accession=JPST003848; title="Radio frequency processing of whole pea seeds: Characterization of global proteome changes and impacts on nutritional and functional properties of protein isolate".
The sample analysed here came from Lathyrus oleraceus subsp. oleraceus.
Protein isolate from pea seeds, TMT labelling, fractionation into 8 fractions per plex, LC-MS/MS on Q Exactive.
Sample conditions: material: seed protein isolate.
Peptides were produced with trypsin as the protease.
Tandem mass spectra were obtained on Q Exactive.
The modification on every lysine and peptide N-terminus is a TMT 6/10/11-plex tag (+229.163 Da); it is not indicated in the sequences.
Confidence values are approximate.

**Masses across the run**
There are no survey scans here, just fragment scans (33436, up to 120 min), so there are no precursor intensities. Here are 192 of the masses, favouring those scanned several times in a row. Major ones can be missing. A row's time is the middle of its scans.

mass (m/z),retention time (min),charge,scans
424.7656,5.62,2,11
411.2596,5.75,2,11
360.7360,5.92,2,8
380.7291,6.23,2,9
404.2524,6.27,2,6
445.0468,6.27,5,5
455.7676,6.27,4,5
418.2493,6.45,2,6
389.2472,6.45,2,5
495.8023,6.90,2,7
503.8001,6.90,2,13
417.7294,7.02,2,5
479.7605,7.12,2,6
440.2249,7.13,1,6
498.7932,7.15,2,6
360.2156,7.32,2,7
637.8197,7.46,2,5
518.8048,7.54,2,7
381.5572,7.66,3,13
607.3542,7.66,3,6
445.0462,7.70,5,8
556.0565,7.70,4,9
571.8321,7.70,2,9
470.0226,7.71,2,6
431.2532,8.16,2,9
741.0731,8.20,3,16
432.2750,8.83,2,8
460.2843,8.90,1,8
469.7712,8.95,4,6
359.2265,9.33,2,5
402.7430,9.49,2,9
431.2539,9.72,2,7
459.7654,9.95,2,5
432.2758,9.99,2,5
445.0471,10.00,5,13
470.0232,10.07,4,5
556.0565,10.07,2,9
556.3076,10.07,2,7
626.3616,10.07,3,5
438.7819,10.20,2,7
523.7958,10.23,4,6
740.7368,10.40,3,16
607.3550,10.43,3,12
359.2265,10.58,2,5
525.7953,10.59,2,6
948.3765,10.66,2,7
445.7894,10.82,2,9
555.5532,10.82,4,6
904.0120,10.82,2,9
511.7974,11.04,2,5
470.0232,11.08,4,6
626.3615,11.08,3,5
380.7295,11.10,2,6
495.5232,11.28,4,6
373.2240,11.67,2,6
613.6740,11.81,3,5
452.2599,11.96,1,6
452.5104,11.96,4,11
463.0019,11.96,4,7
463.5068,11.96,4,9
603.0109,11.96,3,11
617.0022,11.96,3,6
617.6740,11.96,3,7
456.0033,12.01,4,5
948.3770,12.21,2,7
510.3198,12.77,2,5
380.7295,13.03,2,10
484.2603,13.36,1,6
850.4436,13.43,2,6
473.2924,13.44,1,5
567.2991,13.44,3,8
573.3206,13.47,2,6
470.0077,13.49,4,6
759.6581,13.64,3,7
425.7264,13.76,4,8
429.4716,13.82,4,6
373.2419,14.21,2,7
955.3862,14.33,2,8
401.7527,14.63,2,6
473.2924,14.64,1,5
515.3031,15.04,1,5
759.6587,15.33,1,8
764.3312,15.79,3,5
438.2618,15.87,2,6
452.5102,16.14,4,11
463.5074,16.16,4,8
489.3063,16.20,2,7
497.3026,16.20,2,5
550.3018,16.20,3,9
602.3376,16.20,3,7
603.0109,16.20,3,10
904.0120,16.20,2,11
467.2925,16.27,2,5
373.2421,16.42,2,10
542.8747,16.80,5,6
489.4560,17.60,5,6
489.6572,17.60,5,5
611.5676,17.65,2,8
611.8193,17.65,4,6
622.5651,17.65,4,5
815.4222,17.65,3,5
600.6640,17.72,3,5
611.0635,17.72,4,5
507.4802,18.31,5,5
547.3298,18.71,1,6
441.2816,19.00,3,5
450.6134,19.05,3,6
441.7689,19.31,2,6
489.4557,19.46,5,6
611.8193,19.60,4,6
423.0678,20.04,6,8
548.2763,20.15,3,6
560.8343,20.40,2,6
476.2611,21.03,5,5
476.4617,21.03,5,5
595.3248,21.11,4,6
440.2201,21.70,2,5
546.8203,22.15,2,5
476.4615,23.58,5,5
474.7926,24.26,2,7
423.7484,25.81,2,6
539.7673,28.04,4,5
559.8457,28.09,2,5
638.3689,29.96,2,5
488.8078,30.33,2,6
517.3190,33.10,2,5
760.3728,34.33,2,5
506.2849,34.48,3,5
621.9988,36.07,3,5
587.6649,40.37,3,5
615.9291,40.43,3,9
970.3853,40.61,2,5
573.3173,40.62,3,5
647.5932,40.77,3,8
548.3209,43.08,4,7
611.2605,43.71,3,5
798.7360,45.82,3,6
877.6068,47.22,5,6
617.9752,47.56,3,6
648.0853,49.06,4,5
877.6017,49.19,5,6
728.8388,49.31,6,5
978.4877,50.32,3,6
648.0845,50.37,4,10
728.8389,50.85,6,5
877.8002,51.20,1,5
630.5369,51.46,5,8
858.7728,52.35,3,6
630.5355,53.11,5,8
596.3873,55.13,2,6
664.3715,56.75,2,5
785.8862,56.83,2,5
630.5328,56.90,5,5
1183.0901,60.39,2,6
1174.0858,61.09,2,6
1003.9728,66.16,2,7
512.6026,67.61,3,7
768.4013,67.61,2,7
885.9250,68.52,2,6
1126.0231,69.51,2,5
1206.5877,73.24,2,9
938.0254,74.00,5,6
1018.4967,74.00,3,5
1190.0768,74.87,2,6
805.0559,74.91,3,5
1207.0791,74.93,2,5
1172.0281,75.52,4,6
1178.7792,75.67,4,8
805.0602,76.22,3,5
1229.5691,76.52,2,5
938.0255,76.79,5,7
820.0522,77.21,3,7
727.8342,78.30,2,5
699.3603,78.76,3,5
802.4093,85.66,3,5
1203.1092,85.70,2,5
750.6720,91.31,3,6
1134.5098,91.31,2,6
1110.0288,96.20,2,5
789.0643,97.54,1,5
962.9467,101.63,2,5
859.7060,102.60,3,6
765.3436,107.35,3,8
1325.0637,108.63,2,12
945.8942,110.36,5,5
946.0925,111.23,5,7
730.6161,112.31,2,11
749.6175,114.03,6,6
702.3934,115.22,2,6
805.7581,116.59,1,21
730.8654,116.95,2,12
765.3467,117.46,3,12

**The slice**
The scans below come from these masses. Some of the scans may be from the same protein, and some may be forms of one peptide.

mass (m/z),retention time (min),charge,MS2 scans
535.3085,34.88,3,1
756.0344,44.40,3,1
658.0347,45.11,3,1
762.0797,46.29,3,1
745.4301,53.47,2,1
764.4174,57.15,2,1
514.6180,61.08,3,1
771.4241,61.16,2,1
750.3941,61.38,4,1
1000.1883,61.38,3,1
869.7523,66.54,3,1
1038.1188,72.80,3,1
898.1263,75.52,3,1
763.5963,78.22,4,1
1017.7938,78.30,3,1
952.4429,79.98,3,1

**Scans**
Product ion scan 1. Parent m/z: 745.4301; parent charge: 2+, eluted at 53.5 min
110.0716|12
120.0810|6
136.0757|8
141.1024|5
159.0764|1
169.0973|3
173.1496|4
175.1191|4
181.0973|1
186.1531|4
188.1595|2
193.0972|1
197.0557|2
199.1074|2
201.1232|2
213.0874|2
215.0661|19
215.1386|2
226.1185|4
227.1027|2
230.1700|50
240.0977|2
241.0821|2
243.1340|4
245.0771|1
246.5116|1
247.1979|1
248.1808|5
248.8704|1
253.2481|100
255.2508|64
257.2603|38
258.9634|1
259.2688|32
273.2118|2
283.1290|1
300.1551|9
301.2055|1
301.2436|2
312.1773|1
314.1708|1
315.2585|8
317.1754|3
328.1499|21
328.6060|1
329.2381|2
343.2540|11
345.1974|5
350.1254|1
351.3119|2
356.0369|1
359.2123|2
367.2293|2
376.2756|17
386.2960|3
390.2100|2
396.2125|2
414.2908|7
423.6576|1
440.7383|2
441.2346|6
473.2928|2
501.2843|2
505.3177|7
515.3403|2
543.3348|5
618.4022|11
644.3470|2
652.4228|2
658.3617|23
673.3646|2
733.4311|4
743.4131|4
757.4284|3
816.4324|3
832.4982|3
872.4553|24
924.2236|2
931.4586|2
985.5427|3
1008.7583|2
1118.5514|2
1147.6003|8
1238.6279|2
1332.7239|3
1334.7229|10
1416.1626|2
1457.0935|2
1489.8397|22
Rank 1: LAEDVDLEK, probability 99%
Explained peaks:
  230.1700 cleaved tag
  315.2585 a(1)
  343.2540 b(1)
  376.2756 y(1)
  386.2960 a(2)
  414.2908 b(2)
  505.3177 y(2)
  515.3403 a(3)
  543.3348 b(3)
  618.4022 y(3)
  658.3617 b(4)
  733.4311 y(4)
  757.4284 b(5)
  832.4982 y(5)
  872.4553 b(6)
  985.5427 b(7)
  1147.6003 y(8)

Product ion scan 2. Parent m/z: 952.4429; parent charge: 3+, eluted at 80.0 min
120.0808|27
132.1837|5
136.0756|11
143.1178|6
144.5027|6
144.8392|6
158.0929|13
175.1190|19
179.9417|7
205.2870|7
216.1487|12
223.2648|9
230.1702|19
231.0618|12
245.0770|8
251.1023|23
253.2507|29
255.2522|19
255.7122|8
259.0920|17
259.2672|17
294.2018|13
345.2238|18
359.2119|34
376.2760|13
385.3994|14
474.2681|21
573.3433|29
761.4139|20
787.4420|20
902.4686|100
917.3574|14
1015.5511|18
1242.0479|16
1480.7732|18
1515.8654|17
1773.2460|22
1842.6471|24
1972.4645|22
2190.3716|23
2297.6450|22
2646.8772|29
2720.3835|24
Rank 1: ELTVDDIEDFDDDDDISTVEGLR, probability 90%
Explained peaks:
  120.0808 immonium F
  158.0929 y(1)-NH3
  175.1190 y(1)
  230.1702 cleaved tag
  345.2238 y(3)
  359.2119 b(1)
  474.2681 y(4)
  573.3433 b(3)
  761.4139 y(7)
  787.4420 b(5)
  902.4686 b(6)
  1015.5511 b(7)

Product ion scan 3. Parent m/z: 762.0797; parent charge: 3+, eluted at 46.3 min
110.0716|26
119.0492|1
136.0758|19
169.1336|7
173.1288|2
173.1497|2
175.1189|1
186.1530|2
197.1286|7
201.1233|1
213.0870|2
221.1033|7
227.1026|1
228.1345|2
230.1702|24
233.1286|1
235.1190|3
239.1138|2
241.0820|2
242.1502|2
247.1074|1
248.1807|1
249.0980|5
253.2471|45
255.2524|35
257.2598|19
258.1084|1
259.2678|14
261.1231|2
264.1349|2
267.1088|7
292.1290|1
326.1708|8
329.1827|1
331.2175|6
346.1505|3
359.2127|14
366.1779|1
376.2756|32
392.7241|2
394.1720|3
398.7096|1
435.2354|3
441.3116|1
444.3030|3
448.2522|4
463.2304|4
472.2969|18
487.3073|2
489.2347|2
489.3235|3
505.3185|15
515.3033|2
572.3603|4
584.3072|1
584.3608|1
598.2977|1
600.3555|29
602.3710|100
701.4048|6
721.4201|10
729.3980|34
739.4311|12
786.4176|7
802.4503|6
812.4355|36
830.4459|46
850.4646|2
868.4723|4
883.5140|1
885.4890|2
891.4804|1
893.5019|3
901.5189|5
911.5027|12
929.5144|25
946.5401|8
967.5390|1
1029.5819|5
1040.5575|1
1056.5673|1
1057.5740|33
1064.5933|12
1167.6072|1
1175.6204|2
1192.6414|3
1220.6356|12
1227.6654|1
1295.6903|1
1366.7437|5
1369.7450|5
Rank 1: ELQETVQYPVEHPEK, probability 99%
Explained peaks:
  110.0716 immonium H
  136.0758 immonium Y
  169.1336 int PV-CO
  173.1288 int TV-CO
  197.1286 int PV
  201.1233 int TV
  227.1026 int PE
  228.1345 int VQ
  230.1702 cleaved tag
  233.1286 int YP-CO
  235.1190 int HP
  239.1138 int EH-CO
  242.1502 int LQ
  249.0980 int EH-H2O
  258.1084 int QE
  261.1231 int YP
  264.1349 int QY-CO
  267.1088 int EH
  292.1290 int QY
  326.1708 int PVE
  329.1827 int TVQ
  331.2175 a(1)
  359.2127 b(1)
  366.1779 int VEH
  376.2756 y(1)
  444.3030 a(2)
  463.2304 int PVEH
  472.2969 b(2)
  487.3073 y(2)-H2O
  489.2347 int YPVE
  505.3185 y(2)
  572.3603 a(3)
  584.3608 y(3)-H2O
  600.3555 b(3)
  602.3710 y(3)
  701.4048 a(4)
  721.4201 y(4)-H2O
  729.3980 b(4)
  739.4311 y(4)
  802.4503 a(5)
  812.4355 b(5)-H2O
  830.4459 b(5)
  850.4646 y(5)-H2O
  868.4723 y(5)
  901.5189 a(6)
  911.5027 b(6)-H2O
  929.5144 b(6)
  967.5390 y(6)
  1029.5819 a(7)
  1057.5740 b(7)
  1064.5933 y(7)
  1192.6414 a(8)
  1220.6356 b(8)
  1227.6654 y(8)

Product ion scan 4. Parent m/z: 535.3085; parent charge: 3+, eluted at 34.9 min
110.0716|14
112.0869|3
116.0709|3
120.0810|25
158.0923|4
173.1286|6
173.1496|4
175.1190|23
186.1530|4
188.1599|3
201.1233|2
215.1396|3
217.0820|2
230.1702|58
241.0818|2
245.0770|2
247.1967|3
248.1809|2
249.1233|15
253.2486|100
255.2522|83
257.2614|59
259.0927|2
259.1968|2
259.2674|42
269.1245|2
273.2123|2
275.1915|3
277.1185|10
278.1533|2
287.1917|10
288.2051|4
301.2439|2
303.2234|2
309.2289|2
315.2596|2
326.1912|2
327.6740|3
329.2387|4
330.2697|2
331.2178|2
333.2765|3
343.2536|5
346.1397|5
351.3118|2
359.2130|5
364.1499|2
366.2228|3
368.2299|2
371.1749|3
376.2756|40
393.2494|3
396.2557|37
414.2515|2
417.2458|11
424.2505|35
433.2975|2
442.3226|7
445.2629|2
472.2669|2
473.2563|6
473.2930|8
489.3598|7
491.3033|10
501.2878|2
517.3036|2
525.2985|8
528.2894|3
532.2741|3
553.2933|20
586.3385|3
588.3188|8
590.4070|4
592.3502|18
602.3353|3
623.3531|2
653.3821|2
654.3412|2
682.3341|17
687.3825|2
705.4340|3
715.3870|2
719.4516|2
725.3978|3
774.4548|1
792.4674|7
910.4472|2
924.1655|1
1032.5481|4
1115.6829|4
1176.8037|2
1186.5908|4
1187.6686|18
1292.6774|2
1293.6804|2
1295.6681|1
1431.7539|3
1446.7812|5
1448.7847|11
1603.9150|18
Rank 1: ENIEKDIER, probability 90%
Explained peaks:
  112.0869 immonium R-NH3
  158.0923 y(1)-NH3
  175.1190 y(1)
  230.1702 cleaved tag
  331.2178 a(1)
  359.2130 b(1)
  417.2458 y(3)
  473.2563 b(2)
  532.2741 y(4)
  586.3385 b(3)
  623.3531 y(8) 2+
  715.3870 b(4)
  1187.6686 b(6)
  1603.9150 precursor

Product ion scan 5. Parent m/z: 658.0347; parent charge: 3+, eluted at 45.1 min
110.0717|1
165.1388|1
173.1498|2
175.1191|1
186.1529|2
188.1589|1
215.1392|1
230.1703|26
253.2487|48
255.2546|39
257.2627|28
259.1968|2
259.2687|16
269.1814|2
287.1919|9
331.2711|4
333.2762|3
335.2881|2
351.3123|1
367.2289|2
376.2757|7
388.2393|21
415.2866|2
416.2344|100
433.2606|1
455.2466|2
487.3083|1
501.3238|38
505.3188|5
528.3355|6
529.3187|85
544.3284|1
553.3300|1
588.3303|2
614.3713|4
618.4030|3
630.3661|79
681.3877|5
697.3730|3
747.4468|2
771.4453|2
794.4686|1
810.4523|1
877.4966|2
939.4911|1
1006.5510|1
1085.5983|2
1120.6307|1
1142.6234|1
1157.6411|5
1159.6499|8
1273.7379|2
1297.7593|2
Rank 1: HVSAGLTEAEELEK selected as M+1, probability 90%
Explained peaks:
  110.0717 immonium H
  230.1703 cleaved tag
  367.2289 b(1)
  376.2757 y(1)
  487.3083 y(2)-H2O
  505.3188 y(2)
  553.3300 b(3)
  618.4030 y(3)
  681.3877 b(5)
  747.4468 y(4)
  794.4686 b(6)
  1006.5510 b(8)-H2O

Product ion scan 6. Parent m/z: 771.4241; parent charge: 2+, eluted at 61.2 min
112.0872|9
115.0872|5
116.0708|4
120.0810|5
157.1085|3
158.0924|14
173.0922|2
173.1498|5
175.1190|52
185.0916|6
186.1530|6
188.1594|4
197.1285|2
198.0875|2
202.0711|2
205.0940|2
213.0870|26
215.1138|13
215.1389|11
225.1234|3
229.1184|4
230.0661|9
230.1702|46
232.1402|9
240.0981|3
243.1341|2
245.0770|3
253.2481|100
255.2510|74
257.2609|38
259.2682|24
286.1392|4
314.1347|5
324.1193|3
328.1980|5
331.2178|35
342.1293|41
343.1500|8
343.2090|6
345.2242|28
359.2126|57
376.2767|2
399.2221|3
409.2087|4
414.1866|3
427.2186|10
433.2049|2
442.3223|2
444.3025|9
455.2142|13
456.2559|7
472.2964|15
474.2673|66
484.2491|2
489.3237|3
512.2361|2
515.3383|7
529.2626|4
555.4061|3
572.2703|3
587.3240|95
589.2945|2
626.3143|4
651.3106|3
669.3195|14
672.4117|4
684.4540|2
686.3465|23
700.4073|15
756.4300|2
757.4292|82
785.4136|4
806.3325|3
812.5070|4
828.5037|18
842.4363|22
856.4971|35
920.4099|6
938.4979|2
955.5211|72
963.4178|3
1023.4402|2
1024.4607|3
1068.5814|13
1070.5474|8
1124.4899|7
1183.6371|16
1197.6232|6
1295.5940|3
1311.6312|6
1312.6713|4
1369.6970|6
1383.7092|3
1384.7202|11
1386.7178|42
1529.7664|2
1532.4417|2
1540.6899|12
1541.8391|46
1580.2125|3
Rank 1: EIDIGVPDEIGR, probability 99%
Explained peaks:
  112.0872 immonium R-NH3
  157.1085 y(1)-H2O
  158.0924 y(1)-NH3
  175.1190 y(1)
  185.0916 int PD-CO
  197.1285 int VP
  213.0870 int PD
  215.1138 y(2)-NH3
  215.1389 int EI-CO
  225.1234 int EI-H2O
  229.1184 int ID
  230.1702 cleaved tag
  232.1402 y(2)
  243.1341 int EI
  245.0770 int DE
  286.1392 int DIG
  324.1193 int PDE-H2O
  328.1980 y(3)-NH3
  331.2178 a(1)
  342.1293 int PDE
  345.2242 y(3)
  359.2126 b(1)
  399.2221 int IDIG
  444.3025 a(2)
  455.2142 int PDEI
  456.2559 y(4)-H2O
  472.2964 b(2)
  474.2673 y(4)
  512.2361 int PDEIG
  572.2703 y(5)-NH3
  587.3240 b(3)
  589.2945 y(5)
  669.3195 y(6)-NH3
  672.4117 a(4)
  686.3465 y(6)
  700.4073 b(4)
  757.4292 b(5)
  785.4136 y(7)
  828.5037 a(6)
  842.4363 y(8)
  856.4971 b(6)
  938.4979 y(9)-NH3
  955.5211 y(9)
  1068.5814 b(8)
  1070.5474 y(10)
  1183.6371 y(11)
  1197.6232 b(9)
  1541.8391 precursor

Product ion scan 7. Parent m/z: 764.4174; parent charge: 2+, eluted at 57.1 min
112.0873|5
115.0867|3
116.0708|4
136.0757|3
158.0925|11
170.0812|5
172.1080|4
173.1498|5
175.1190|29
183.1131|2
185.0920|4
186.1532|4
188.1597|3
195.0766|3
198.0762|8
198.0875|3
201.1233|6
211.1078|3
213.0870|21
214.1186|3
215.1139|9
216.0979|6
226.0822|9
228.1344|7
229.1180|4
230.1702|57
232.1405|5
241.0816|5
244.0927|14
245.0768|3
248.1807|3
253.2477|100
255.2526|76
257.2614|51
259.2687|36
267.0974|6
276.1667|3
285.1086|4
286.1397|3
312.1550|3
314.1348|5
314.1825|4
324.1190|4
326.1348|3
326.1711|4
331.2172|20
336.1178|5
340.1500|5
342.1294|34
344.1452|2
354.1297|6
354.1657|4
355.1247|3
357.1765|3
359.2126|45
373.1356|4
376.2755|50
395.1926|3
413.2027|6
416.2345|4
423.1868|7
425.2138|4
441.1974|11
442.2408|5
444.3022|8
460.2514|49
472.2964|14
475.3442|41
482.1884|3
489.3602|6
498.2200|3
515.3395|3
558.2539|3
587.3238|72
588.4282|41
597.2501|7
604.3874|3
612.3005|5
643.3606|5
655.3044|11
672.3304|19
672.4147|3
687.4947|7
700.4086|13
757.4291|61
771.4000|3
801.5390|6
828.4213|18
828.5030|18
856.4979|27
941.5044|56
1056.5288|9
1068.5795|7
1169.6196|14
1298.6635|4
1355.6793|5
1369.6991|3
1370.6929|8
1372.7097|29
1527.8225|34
Rank 1: EIDIGVPDEVGR, probability 99%
Explained peaks:
  112.0873 immonium R-NH3
  158.0925 y(1)-NH3
  175.1190 y(1)
  215.1139 y(2)-NH3
  230.1702 cleaved tag
  232.1405 y(2)
  286.1397 int DIG
  312.1550 int VPD
  314.1825 y(3)-NH3
  324.1190 int PDE-H2O
  326.1348 int DEV-H2O
  331.2172 a(1)
  342.1294 int PDE
  344.1452 int DEV
  359.2126 b(1)
  441.1974 int VPDE
  442.2408 y(4)-H2O
  444.3022 a(2)
  460.2514 y(4)
  472.2964 b(2)
  498.2200 int PDEVG
  558.2539 y(5)-NH3
  587.3238 b(3)
  655.3044 y(6)-NH3
  672.3304 y(6)
  672.4147 a(4)
  700.4086 b(4)
  757.4291 b(5)
  771.4000 y(7)
  828.4213 y(8)
  828.5030 a(6)
  856.4979 b(6)
  941.5044 y(9)
  1056.5288 y(10)
  1068.5795 b(8)
  1169.6196 y(11)
  1527.8225 precursor

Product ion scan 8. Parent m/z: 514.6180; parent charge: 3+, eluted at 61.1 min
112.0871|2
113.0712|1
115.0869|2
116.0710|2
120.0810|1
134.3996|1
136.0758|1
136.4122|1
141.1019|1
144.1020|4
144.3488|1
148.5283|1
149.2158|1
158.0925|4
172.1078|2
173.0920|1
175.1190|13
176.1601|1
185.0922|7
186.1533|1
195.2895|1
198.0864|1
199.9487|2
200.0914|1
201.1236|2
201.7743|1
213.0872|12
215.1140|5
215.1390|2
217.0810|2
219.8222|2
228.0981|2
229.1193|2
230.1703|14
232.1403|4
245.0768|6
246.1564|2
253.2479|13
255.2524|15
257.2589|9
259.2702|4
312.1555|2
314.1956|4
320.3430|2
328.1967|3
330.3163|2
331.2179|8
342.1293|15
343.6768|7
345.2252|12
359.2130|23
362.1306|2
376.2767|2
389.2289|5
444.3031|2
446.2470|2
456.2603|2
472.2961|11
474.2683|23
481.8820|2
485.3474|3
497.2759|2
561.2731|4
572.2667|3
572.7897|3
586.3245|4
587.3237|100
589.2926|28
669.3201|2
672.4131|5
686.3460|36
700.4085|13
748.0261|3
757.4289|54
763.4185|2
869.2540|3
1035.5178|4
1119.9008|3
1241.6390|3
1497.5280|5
The same neutral mass as scan 6, at another charge and at about the same time. Recurring here: scan 6's b(4), b(5), y(1), y(2), y(3), y(4), y(5) and y(6).
Rank 1: EIDIGVPDEIGR, probability 99%
Explained peaks:
  112.0871 immonium R-NH3
  158.0925 y(1)-NH3
  175.1190 y(1)
  185.0922 int PD-CO
  201.1236 int ID-CO
  213.0872 int PD
  215.1140 y(2)-NH3
  217.0810 int DE-CO
  229.1193 int ID
  230.1703 cleaved tag
  232.1403 y(2)
  245.0768 int DE
  312.1555 int VPD
  328.1967 y(3)-NH3
  331.2179 a(1)
  342.1293 int PDE
  343.6768 y(6) 2+
  345.2252 y(3)
  359.2130 b(1)
  444.3031 a(2)
  456.2603 y(4)-H2O
  472.2961 b(2)
  474.2683 y(4)
  572.2667 y(5)-NH3
  587.3237 b(3)
  589.2926 y(5)
  669.3201 y(6)-NH3
  672.4131 a(4)
  686.3460 y(6)
  700.4085 b(4)
  757.4289 b(5)

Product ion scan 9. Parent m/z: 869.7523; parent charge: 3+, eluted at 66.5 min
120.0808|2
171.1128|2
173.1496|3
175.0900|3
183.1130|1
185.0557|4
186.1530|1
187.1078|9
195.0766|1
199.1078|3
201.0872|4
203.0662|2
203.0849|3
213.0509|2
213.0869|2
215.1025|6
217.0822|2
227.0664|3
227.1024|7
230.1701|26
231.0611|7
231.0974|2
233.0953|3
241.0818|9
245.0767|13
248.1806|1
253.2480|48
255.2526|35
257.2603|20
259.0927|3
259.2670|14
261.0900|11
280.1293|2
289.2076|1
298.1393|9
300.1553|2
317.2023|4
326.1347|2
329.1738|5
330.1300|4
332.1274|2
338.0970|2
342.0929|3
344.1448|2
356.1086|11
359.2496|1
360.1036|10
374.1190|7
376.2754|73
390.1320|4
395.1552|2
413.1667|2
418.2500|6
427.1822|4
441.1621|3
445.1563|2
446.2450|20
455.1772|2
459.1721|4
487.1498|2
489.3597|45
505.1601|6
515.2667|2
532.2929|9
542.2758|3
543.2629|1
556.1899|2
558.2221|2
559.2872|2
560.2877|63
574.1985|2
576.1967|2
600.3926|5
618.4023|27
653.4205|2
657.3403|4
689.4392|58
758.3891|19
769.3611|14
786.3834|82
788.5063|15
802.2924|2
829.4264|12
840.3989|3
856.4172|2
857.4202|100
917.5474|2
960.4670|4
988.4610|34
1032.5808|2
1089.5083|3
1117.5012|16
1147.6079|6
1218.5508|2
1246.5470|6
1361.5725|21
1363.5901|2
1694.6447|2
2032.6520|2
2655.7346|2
Rank 1: SENPEAMEEDVDDEVAEIK, probability 99%
Explained peaks:
  171.1128 int VA
  175.0900 int AM-CO
  187.1078 int DV-CO
  199.1078 int PE-CO
  201.0872 int EA
  203.0662 int DD-CO
  203.0849 int AM
  215.1025 int DV
  217.0822 int ED-CO
  227.0664 int ED-H2O
  227.1024 int PE
  230.1701 cleaved tag
  231.0611 int DD
  231.0974 int EE-CO
  233.0953 int ME-CO
  241.0818 int EE-H2O
  245.0767 int ED
  259.0927 int EE
  261.0900 int ME
  280.1293 int PEA-H2O
  289.2076 a(1)
  298.1393 int PEA
  300.1553 int EVA
  317.2023 b(1)
  326.1347 int EDV-H2O
  330.1300 int DVD
  332.1274 int EAM
  342.0929 int DDE-H2O
  344.1448 int EDV
  356.1086 int EED-H2O
  359.2496 y(1)-NH3
  360.1036 int DDE
  374.1190 int EED
  376.2754 y(1)
  390.1320 int MEE
  418.2500 a(2)
  445.1563 int DVDD
  446.2450 b(2)
  459.1721 int EDVD
  489.3597 y(2)
  505.1601 int MEED
  532.2929 a(3)
  542.2758 b(3)-H2O
  543.2629 b(3)-NH3
  558.2221 int PEAME
  560.2877 b(3)
  600.3926 y(3)-H2O
  618.4023 y(3)
  657.3403 b(4)
  689.4392 y(4)
  758.3891 a(5)
  769.3611 b(5)-NH3
  786.3834 b(5)
  788.5063 y(5)
  829.4264 a(6)
  840.3989 b(6)-NH3
  857.4202 b(6)
  917.5474 y(6)
  960.4670 a(7)
  988.4610 b(7)
  1032.5808 y(7)
  1089.5083 a(8)
  1117.5012 b(8)
  1147.6079 y(8)
  1218.5508 a(9)
  1246.5470 b(9)
  1361.5725 b(10)

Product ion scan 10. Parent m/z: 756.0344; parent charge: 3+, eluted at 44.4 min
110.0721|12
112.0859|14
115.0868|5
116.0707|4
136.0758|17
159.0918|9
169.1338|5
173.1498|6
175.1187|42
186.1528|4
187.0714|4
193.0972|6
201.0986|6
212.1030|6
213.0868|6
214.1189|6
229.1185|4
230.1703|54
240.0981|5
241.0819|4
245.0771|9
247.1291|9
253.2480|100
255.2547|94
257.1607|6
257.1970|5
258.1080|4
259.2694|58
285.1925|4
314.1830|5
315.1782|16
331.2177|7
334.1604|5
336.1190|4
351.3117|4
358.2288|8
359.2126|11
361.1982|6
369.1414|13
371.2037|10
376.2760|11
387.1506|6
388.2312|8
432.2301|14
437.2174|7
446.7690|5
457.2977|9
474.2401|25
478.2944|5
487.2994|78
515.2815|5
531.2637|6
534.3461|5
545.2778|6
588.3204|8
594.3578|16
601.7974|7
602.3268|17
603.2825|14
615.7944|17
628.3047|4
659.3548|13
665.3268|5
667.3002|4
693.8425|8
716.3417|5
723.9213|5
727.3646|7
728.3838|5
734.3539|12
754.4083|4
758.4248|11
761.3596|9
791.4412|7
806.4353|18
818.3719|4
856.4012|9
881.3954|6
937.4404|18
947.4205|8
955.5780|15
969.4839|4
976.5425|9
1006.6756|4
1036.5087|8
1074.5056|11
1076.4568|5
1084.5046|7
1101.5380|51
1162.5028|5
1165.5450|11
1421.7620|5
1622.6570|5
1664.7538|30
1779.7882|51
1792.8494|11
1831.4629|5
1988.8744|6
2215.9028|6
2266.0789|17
Rank 1: EDENRLDEVGYDDVGGVR, probability 99%
Explained peaks:
  112.0859 immonium R-NH3
  136.0758 immonium Y
  175.1187 y(1)
  214.1189 int VGG
  230.1703 cleaved tag
  257.1607 y(2)-NH3
  314.1830 y(3)-NH3
  331.2177 a(1)
  336.1190 int GYD
  359.2126 b(1)
  371.2037 y(4)-NH3
  387.1506 int DDVG
  388.2312 y(4)
  437.2174 b(5) 2+
  474.2401 b(2)
  487.2994 y(5)
  602.3268 y(6)
  603.2825 b(3)
  615.7944 b(8) 2+
  665.3268 b(9) 2+
  693.8425 b(10) 2+
  856.4012 b(5)-NH3
  881.3954 b(13)-H2O 2+
  937.4404 y(9)
  969.4839 b(6)-NH3
  1036.5087 y(10)
  1084.5046 b(7)-NH3
  1101.5380 b(7)
  1165.5450 y(11)
  1664.7538 b(12)
  1779.7882 b(13)
  1792.8494 y(16)
  2266.0789 precursor

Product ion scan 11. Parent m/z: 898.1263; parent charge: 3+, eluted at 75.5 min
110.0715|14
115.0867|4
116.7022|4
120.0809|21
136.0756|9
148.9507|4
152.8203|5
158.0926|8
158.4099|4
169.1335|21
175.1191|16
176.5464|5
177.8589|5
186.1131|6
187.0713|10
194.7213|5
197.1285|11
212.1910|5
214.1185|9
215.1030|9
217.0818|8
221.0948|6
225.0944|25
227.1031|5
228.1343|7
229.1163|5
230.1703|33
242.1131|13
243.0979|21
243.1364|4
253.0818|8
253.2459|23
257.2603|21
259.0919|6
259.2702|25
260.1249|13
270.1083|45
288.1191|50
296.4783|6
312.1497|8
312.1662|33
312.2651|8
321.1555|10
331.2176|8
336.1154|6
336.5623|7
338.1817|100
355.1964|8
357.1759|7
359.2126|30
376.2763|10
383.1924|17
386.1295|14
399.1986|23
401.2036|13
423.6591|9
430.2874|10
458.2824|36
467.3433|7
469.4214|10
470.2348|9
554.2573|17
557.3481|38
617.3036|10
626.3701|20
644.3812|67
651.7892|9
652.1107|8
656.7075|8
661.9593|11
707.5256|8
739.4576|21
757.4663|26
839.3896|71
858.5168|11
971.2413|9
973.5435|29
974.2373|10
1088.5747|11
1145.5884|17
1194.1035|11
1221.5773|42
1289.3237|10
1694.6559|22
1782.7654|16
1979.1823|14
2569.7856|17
Rank 1: EVVSITDNGVNIPVAN[Deamidated]GIDTDYR selected as M+1, probability 60% or EVVSITDN[Deamidated]GVNIPVANGIDTDYR selected as M+1, probability 30%
Explained peaks for the leading candidate:
  136.0756 immonium Y
  158.0926 y(1)-NH3
  169.1335 int PV-CO
  175.1191 y(1)
  187.0713 int AN[Deamidated]
  197.1285 int PV
  214.1185 int VN
  217.0818 int TD
  228.1343 int NI
  229.1163 int ID
  230.1703 cleaved tag
  321.1555 y(2)-NH3
  331.2176 a(1)
  338.1817 y(2)
  357.1759 int AN[Deamidated]GI
  359.2126 b(1)
  383.1924 int PVAN[Deamidated]
  430.2874 a(2)
  458.2824 b(2)
  554.2573 y(4)
  557.3481 b(3)
  626.3701 b(4)-H2O
  644.3812 b(4)
  739.4576 b(5)-H2O
  757.4663 b(5)
  839.3896 y(7)
  858.5168 b(6)
  973.5435 b(7)
  1221.5773 y(11)

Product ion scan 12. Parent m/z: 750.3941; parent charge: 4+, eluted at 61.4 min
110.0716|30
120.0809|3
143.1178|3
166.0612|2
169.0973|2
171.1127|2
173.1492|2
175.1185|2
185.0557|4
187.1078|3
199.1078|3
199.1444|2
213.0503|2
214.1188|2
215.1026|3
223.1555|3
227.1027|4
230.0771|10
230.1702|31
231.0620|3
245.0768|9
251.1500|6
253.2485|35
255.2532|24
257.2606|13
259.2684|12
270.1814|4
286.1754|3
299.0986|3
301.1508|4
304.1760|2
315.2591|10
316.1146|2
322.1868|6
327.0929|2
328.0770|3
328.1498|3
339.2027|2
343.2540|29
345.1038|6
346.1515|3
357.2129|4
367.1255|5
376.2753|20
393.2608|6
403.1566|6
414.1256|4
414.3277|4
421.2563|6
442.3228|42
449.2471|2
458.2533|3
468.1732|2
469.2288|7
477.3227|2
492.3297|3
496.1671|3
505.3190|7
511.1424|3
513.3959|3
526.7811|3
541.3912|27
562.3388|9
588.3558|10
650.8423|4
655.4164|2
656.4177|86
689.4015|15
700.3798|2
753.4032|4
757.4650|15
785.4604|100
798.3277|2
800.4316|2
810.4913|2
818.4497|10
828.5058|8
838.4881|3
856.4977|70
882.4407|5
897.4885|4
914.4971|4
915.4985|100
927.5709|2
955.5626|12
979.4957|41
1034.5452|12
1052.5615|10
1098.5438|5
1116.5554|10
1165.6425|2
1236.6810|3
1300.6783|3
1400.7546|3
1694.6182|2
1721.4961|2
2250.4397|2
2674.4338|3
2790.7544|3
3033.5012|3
Rank 1: LVVDEAVNDDNSVVALHPETM[Oxidation]EK, probability 99%
Explained peaks:
  110.0716 immonium H
  143.1178 int AV-CO
  169.0973 int SV-H2O
  171.1127 int AV
  187.1078 int SV
  199.1078 int PE-CO
  199.1444 int VV
  214.1188 int VN
  215.1026 int VD
  223.1555 int LH-CO
  227.1027 int PE
  230.0771 int ND
  230.1702 cleaved tag
  231.0620 int DD
  245.0768 int DE
  251.1500 int LH
  270.1814 int VVA
  286.1754 int SVV
  301.1508 int NSV
  315.2591 a(1)
  316.1146 int DEA
  322.1868 int ALH
  328.1498 int PET
  343.2540 b(1)
  345.1038 int NDD
  357.2129 int SVVA
  376.2753 y(1)
  414.3277 a(2)
  421.2563 int VALH
  442.3228 b(2)
  505.3190 y(2)
  513.3959 a(3)
  541.3912 b(3)
  588.3558 y(3)-CH4SO
  650.8423 y(9) 2+
  656.4177 b(4)
  689.4015 y(4)-CH4SO
  700.3798 y(10) 2+
  753.4032 y(4)
  757.4650 a(5)
  785.4604 b(5)
  818.4497 y(5)-CH4SO
  828.5058 a(6)
  838.4881 b(6)-H2O
  856.4977 b(6)
  882.4407 y(5)
  915.4985 y(6)-CH4SO
  927.5709 a(7)
  955.5626 b(7)
  979.4957 y(6)
  1052.5615 y(7)-CH4SO
  1098.5438 y(7)-H2O
  1116.5554 y(7)
  1165.6425 y(8)-CH4SO
  1236.6810 y(9)-CH4SO
  1300.6783 y(9)

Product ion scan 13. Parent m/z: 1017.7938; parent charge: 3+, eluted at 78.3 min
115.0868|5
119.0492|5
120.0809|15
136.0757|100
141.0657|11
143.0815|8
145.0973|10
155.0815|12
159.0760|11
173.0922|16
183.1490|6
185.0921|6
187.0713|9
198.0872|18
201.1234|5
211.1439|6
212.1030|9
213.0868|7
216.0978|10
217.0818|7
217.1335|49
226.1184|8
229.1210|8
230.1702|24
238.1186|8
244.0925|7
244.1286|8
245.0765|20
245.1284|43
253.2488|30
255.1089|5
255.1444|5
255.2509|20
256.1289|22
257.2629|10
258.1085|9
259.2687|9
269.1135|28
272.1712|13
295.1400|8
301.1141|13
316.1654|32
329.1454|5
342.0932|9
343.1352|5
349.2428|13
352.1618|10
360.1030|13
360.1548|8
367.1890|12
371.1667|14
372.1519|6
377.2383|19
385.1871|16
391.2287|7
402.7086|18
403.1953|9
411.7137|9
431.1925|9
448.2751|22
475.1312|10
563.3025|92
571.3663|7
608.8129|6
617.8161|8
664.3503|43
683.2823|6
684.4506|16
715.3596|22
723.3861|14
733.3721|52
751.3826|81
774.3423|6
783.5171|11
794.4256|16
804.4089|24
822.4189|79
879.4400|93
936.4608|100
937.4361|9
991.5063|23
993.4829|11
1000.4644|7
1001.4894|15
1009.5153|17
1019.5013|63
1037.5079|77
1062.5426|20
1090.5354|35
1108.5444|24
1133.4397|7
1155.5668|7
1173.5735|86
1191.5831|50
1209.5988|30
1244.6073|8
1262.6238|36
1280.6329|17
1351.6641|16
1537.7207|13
Rank 1: FADTSAGGTATAAADPFASAGGADEDDLYS, probability 99%
Explained peaks:
  115.0868 int AA-CO
  120.0809 immonium F
  136.0757 immonium Y
  141.0657 int SA-H2O
  143.0815 int AA
  145.0973 int TA-CO
  155.0815 int TA-H2O
  159.0760 int SA
  173.0922 int TA
  185.0921 int DP-CO
  187.0713 int AD
  198.0872 int SAG-H2O
  213.0868 int DP
  216.0978 int SAG
  217.0818 int DT
  217.1335 int PF-CO
  226.1184 int ATA-H2O
  230.1702 cleaved tag
  244.0925 int GAD
  244.1286 int ATA
  245.0765 int DE
  245.1284 int PF
  258.1085 int AAD
  269.1135 y(2)
  301.1141 int GGAD
  316.1654 int PFA
  329.1454 int AAAD
  342.0932 int DED-H2O
  349.2428 a(1)
  360.1030 int DED
  360.1548 int DPF
  377.2383 b(1)
  403.1953 int PFAS
  431.1925 int ADPF
  448.2751 b(2)
  475.1312 int DEDD
  563.3025 b(3)
  664.3503 b(4)
  723.3861 a(5)
  733.3721 b(5)-H2O
  751.3826 b(5)
  794.4256 a(6)
  804.4089 b(6)-H2O
  822.4189 b(6)
  879.4400 b(7)
  936.4608 b(8)
  1009.5153 a(9)
  1019.5013 b(9)-H2O
  1037.5079 b(9)
  1090.5354 b(10)-H2O
  1108.5444 b(10)
  1191.5831 b(11)-H2O
  1209.5988 b(11)
  1262.6238 b(12)-H2O
  1280.6329 b(12)
  1351.6641 b(13)
  1537.7207 b(15)

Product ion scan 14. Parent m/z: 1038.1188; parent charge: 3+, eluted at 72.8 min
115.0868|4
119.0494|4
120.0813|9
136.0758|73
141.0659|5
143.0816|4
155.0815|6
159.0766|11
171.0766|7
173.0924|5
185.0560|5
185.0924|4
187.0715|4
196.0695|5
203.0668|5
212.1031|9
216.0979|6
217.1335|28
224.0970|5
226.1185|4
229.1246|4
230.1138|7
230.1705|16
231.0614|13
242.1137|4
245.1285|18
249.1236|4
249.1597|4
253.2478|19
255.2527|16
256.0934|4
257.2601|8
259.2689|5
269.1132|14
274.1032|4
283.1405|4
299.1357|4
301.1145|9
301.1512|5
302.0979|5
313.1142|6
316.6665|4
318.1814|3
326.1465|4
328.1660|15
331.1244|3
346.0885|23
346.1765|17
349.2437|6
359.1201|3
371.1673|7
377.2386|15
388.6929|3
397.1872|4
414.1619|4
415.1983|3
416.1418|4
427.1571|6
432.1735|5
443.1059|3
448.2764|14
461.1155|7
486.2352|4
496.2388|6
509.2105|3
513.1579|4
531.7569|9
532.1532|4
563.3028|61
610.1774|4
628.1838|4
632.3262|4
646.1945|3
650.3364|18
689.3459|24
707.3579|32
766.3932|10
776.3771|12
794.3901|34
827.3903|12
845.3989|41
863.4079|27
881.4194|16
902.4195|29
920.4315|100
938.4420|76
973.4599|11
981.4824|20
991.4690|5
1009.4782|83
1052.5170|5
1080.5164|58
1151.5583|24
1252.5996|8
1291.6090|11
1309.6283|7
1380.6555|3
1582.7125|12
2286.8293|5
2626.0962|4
Rank 1: FADSGSSGAAATGASDPFTSAGGADDDDLYS, probability 99%
Explained peaks:
  115.0868 int AA-CO
  120.0813 immonium F
  136.0758 immonium Y
  141.0659 int TG-H2O
  143.0816 int AA
  155.0815 int AT-H2O
  159.0766 int TG
  173.0924 int AT
  185.0560 int DS-H2O
  187.0715 int AD
  203.0668 int DS
  212.1031 int ATG-H2O
  216.0979 int SGA
  217.1335 int PF-CO
  230.1138 int ATG
  230.1705 cleaved tag
  231.0614 int DD
  245.1285 int PF
  249.1236 int FT
  256.0934 int ADS-H2O
  269.1132 y(2)
  274.1032 int ADS
  301.1145 int GGAD
  301.1512 int AATG
  302.0979 int ADD
  328.1660 int PFT-H2O
  331.1244 int ADSG
  346.0885 int DDD
  346.1765 int PFT
  349.2437 a(1)
  359.1201 int GADD
  377.2386 b(1)
  448.2764 b(2)
  461.1155 int DDDD
  563.3028 b(3)
  632.3262 b(4)-H2O
  650.3364 b(4)
  689.3459 b(5)-H2O
  707.3579 b(5)
  766.3932 a(6)
  776.3771 b(6)-H2O
  794.3901 b(6)
  863.4079 b(7)-H2O
  881.4194 b(7)
  920.4315 b(8)-H2O
  938.4420 b(8)
  981.4824 a(9)
  991.4690 b(9)-H2O
  1009.4782 b(9)
  1052.5170 a(10)
  1080.5164 b(10)
  1151.5583 b(11)
  1252.5996 b(12)
  1291.6090 b(13)-H2O
  1309.6283 b(13)
  1380.6555 b(14)
  1582.7125 b(16)

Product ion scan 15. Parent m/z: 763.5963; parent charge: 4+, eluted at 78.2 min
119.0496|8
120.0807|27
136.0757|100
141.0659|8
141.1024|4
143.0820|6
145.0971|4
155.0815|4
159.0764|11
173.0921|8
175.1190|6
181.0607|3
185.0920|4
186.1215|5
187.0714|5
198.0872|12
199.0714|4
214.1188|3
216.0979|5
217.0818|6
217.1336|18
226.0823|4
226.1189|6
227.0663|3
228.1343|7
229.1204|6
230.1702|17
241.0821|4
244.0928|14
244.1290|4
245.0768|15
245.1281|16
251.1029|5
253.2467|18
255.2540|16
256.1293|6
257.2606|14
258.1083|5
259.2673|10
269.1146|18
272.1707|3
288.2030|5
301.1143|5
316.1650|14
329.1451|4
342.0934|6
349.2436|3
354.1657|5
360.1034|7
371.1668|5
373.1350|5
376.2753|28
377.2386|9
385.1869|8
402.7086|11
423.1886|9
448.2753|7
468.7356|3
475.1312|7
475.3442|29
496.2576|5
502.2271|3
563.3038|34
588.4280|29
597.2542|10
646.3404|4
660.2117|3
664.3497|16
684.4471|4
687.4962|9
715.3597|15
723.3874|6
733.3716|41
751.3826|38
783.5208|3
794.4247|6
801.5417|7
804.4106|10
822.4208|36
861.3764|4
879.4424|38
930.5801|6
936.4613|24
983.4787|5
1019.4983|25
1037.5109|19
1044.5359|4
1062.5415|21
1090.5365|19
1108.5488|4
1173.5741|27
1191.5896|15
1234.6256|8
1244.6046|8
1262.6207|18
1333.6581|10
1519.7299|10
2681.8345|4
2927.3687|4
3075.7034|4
The same neutral mass as scan 13, in a different charge state and at about the same time. Shared peaks include scan 13's b(4), b(5), b(6), b(7), b(8), b(9), b(10) and y(2).
Rank 1: FADTSAGGTATAAADPFASAGGADEDDLYS, probability 90%
Explained peaks:
  120.0807 immonium F
  136.0757 immonium Y
  141.0659 int SA-H2O
  143.0820 int AA
  145.0971 int TA-CO
  155.0815 int TA-H2O
  159.0764 int SA
  173.0921 int TA
  187.0714 int AD
  198.0872 int SAG-H2O
  199.0714 int DT-H2O
  214.1188 int AAA
  216.0979 int SAG
  217.0818 int DT
  217.1336 int PF-CO
  226.1189 int ATA-H2O
  227.0663 int DE-H2O
  229.1204 int DL
  230.1702 cleaved tag
  244.0928 int GAD
  244.1290 int ATA
  245.0768 int DE
  245.1281 int PF
  251.1029 y(2)-H2O
  258.1083 int AAD
  269.1146 y(2)
  301.1143 int GGAD
  316.1650 int PFA
  329.1451 int AAAD
  342.0934 int DED-H2O
  349.2436 a(1)
  360.1034 int DED
  373.1350 int GADE
  377.2386 b(1)
  448.2753 b(2)
  475.1312 int DEDD
  563.3038 b(3)
  646.3404 b(4)-H2O
  664.3497 b(4)
  723.3874 a(5)
  733.3716 b(5)-H2O
  751.3826 b(5)
  794.4247 a(6)
  804.4106 b(6)-H2O
  822.4208 b(6)
  879.4424 b(7)
  936.4613 b(8)
  1019.4983 b(9)-H2O
  1037.5109 b(9)
  1090.5365 b(10)-H2O
  1108.5488 b(10)
  1191.5896 b(11)-H2O
  1262.6207 b(12)-H2O
  1333.6581 b(13)-H2O
  1519.7299 b(15)-H2O

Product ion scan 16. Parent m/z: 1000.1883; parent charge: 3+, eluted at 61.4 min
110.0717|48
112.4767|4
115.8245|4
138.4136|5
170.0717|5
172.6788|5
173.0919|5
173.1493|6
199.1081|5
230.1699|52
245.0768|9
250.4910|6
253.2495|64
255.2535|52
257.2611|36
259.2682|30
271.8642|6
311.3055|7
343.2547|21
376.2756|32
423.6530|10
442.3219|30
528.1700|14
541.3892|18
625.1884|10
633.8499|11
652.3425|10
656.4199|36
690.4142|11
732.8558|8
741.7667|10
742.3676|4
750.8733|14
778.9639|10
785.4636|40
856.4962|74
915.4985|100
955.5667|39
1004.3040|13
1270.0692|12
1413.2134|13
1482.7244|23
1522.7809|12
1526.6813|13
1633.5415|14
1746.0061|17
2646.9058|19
The same neutral mass as scan 12, at another charge and at about the same time. The peaks in common include that scan's b(1), b(2), b(3), b(4), b(5), b(6), b(7) and y(1).
Rank 1: LVVDEAVNDDNSVVALHPETM[Oxidation]EK, probability 90%
Explained peaks:
  110.0717 immonium H
  230.1699 cleaved tag
  343.2547 b(1)
  376.2756 y(1)
  442.3219 b(2)
  541.3892 b(3)
  656.4199 b(4)
  785.4636 b(5)
  856.4962 b(6)
  915.4985 y(6)-CH4SO
  955.5667 b(7)
  1482.7244 b(12)-H2O

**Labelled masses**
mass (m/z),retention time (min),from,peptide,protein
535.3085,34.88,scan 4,ENIEKDIER,a variant or close relative of AAA ATPase cdc48 (A0A9D4XVS1)
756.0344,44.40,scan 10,EDENRLDEVGYDDVGGVR,AAA ATPase cdc48 (A0A9D4XVS1)
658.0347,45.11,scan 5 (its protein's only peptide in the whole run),HVSAGLTEAEELEK selected as M+1,Pre-mRNA-processing factor 39 (A0A9D4XXB6) (rests on one peptide)
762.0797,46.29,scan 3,ELQETVQYPVEHPEK,AAA ATPase cdc48 (A0A9D4XVS1)
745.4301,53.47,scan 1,LAEDVDLEK,AAA ATPase cdc48 (A0A9D4XVS1)
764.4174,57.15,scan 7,EIDIGVPDEVGR,a variant or close relative of AAA ATPase cdc48 (A0A9D4XVS1)
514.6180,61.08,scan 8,EIDIGVPDEIGR,AAA ATPase cdc48 (A0A9D4XVS1)
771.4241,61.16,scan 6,EIDIGVPDEIGR,AAA ATPase cdc48 (A0A9D4XVS1)
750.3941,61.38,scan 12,LVVDEAVNDDNSVVALHPETM[Oxidation]EK,AAA ATPase cdc48 (A0A9D4XVS1)
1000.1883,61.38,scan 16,LVVDEAVNDDNSVVALHPETM[Oxidation]EK,AAA ATPase cdc48 (A0A9D4XVS1)
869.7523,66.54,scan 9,SENPEAMEEDVDDEVAEIK,AAA ATPase cdc48 (A0A9D4XVS1)
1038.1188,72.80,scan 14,FADSGSSGAAATGASDPFTSAGGADDDDLYS,AAA ATPase cdc48 (A0A9D4XVS1)
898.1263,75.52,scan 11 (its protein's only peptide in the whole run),EVVSITDNGVNIPVAN[Deamidated]GIDTDYR selected as M+1 (uncertain),Amine oxidase (A0A9D4WPS3) (rests on one peptide)
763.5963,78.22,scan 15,FADTSAGGTATAAADPFASAGGADEDDLYS,a variant or close relative of AAA ATPase cdc48 (A0A9D4XVS1)
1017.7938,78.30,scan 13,FADTSAGGTATAAADPFASAGGADEDDLYS,a variant or close relative of AAA ATPase cdc48 (A0A9D4XVS1)
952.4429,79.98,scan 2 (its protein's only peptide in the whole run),ELTVDDIEDFDDDDDISTVEGLR,Protein unc-13 (A0A9D4XHC8) (rests on one peptide)

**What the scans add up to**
- Scans 1, 3, 4, 6, 7, 8, 9, 10, 12, 13, 14, 15 and 16: 10 peptides of AAA ATPase cdc48 (KIW84_031612, A0A9D4XVS1) or of its close relatives.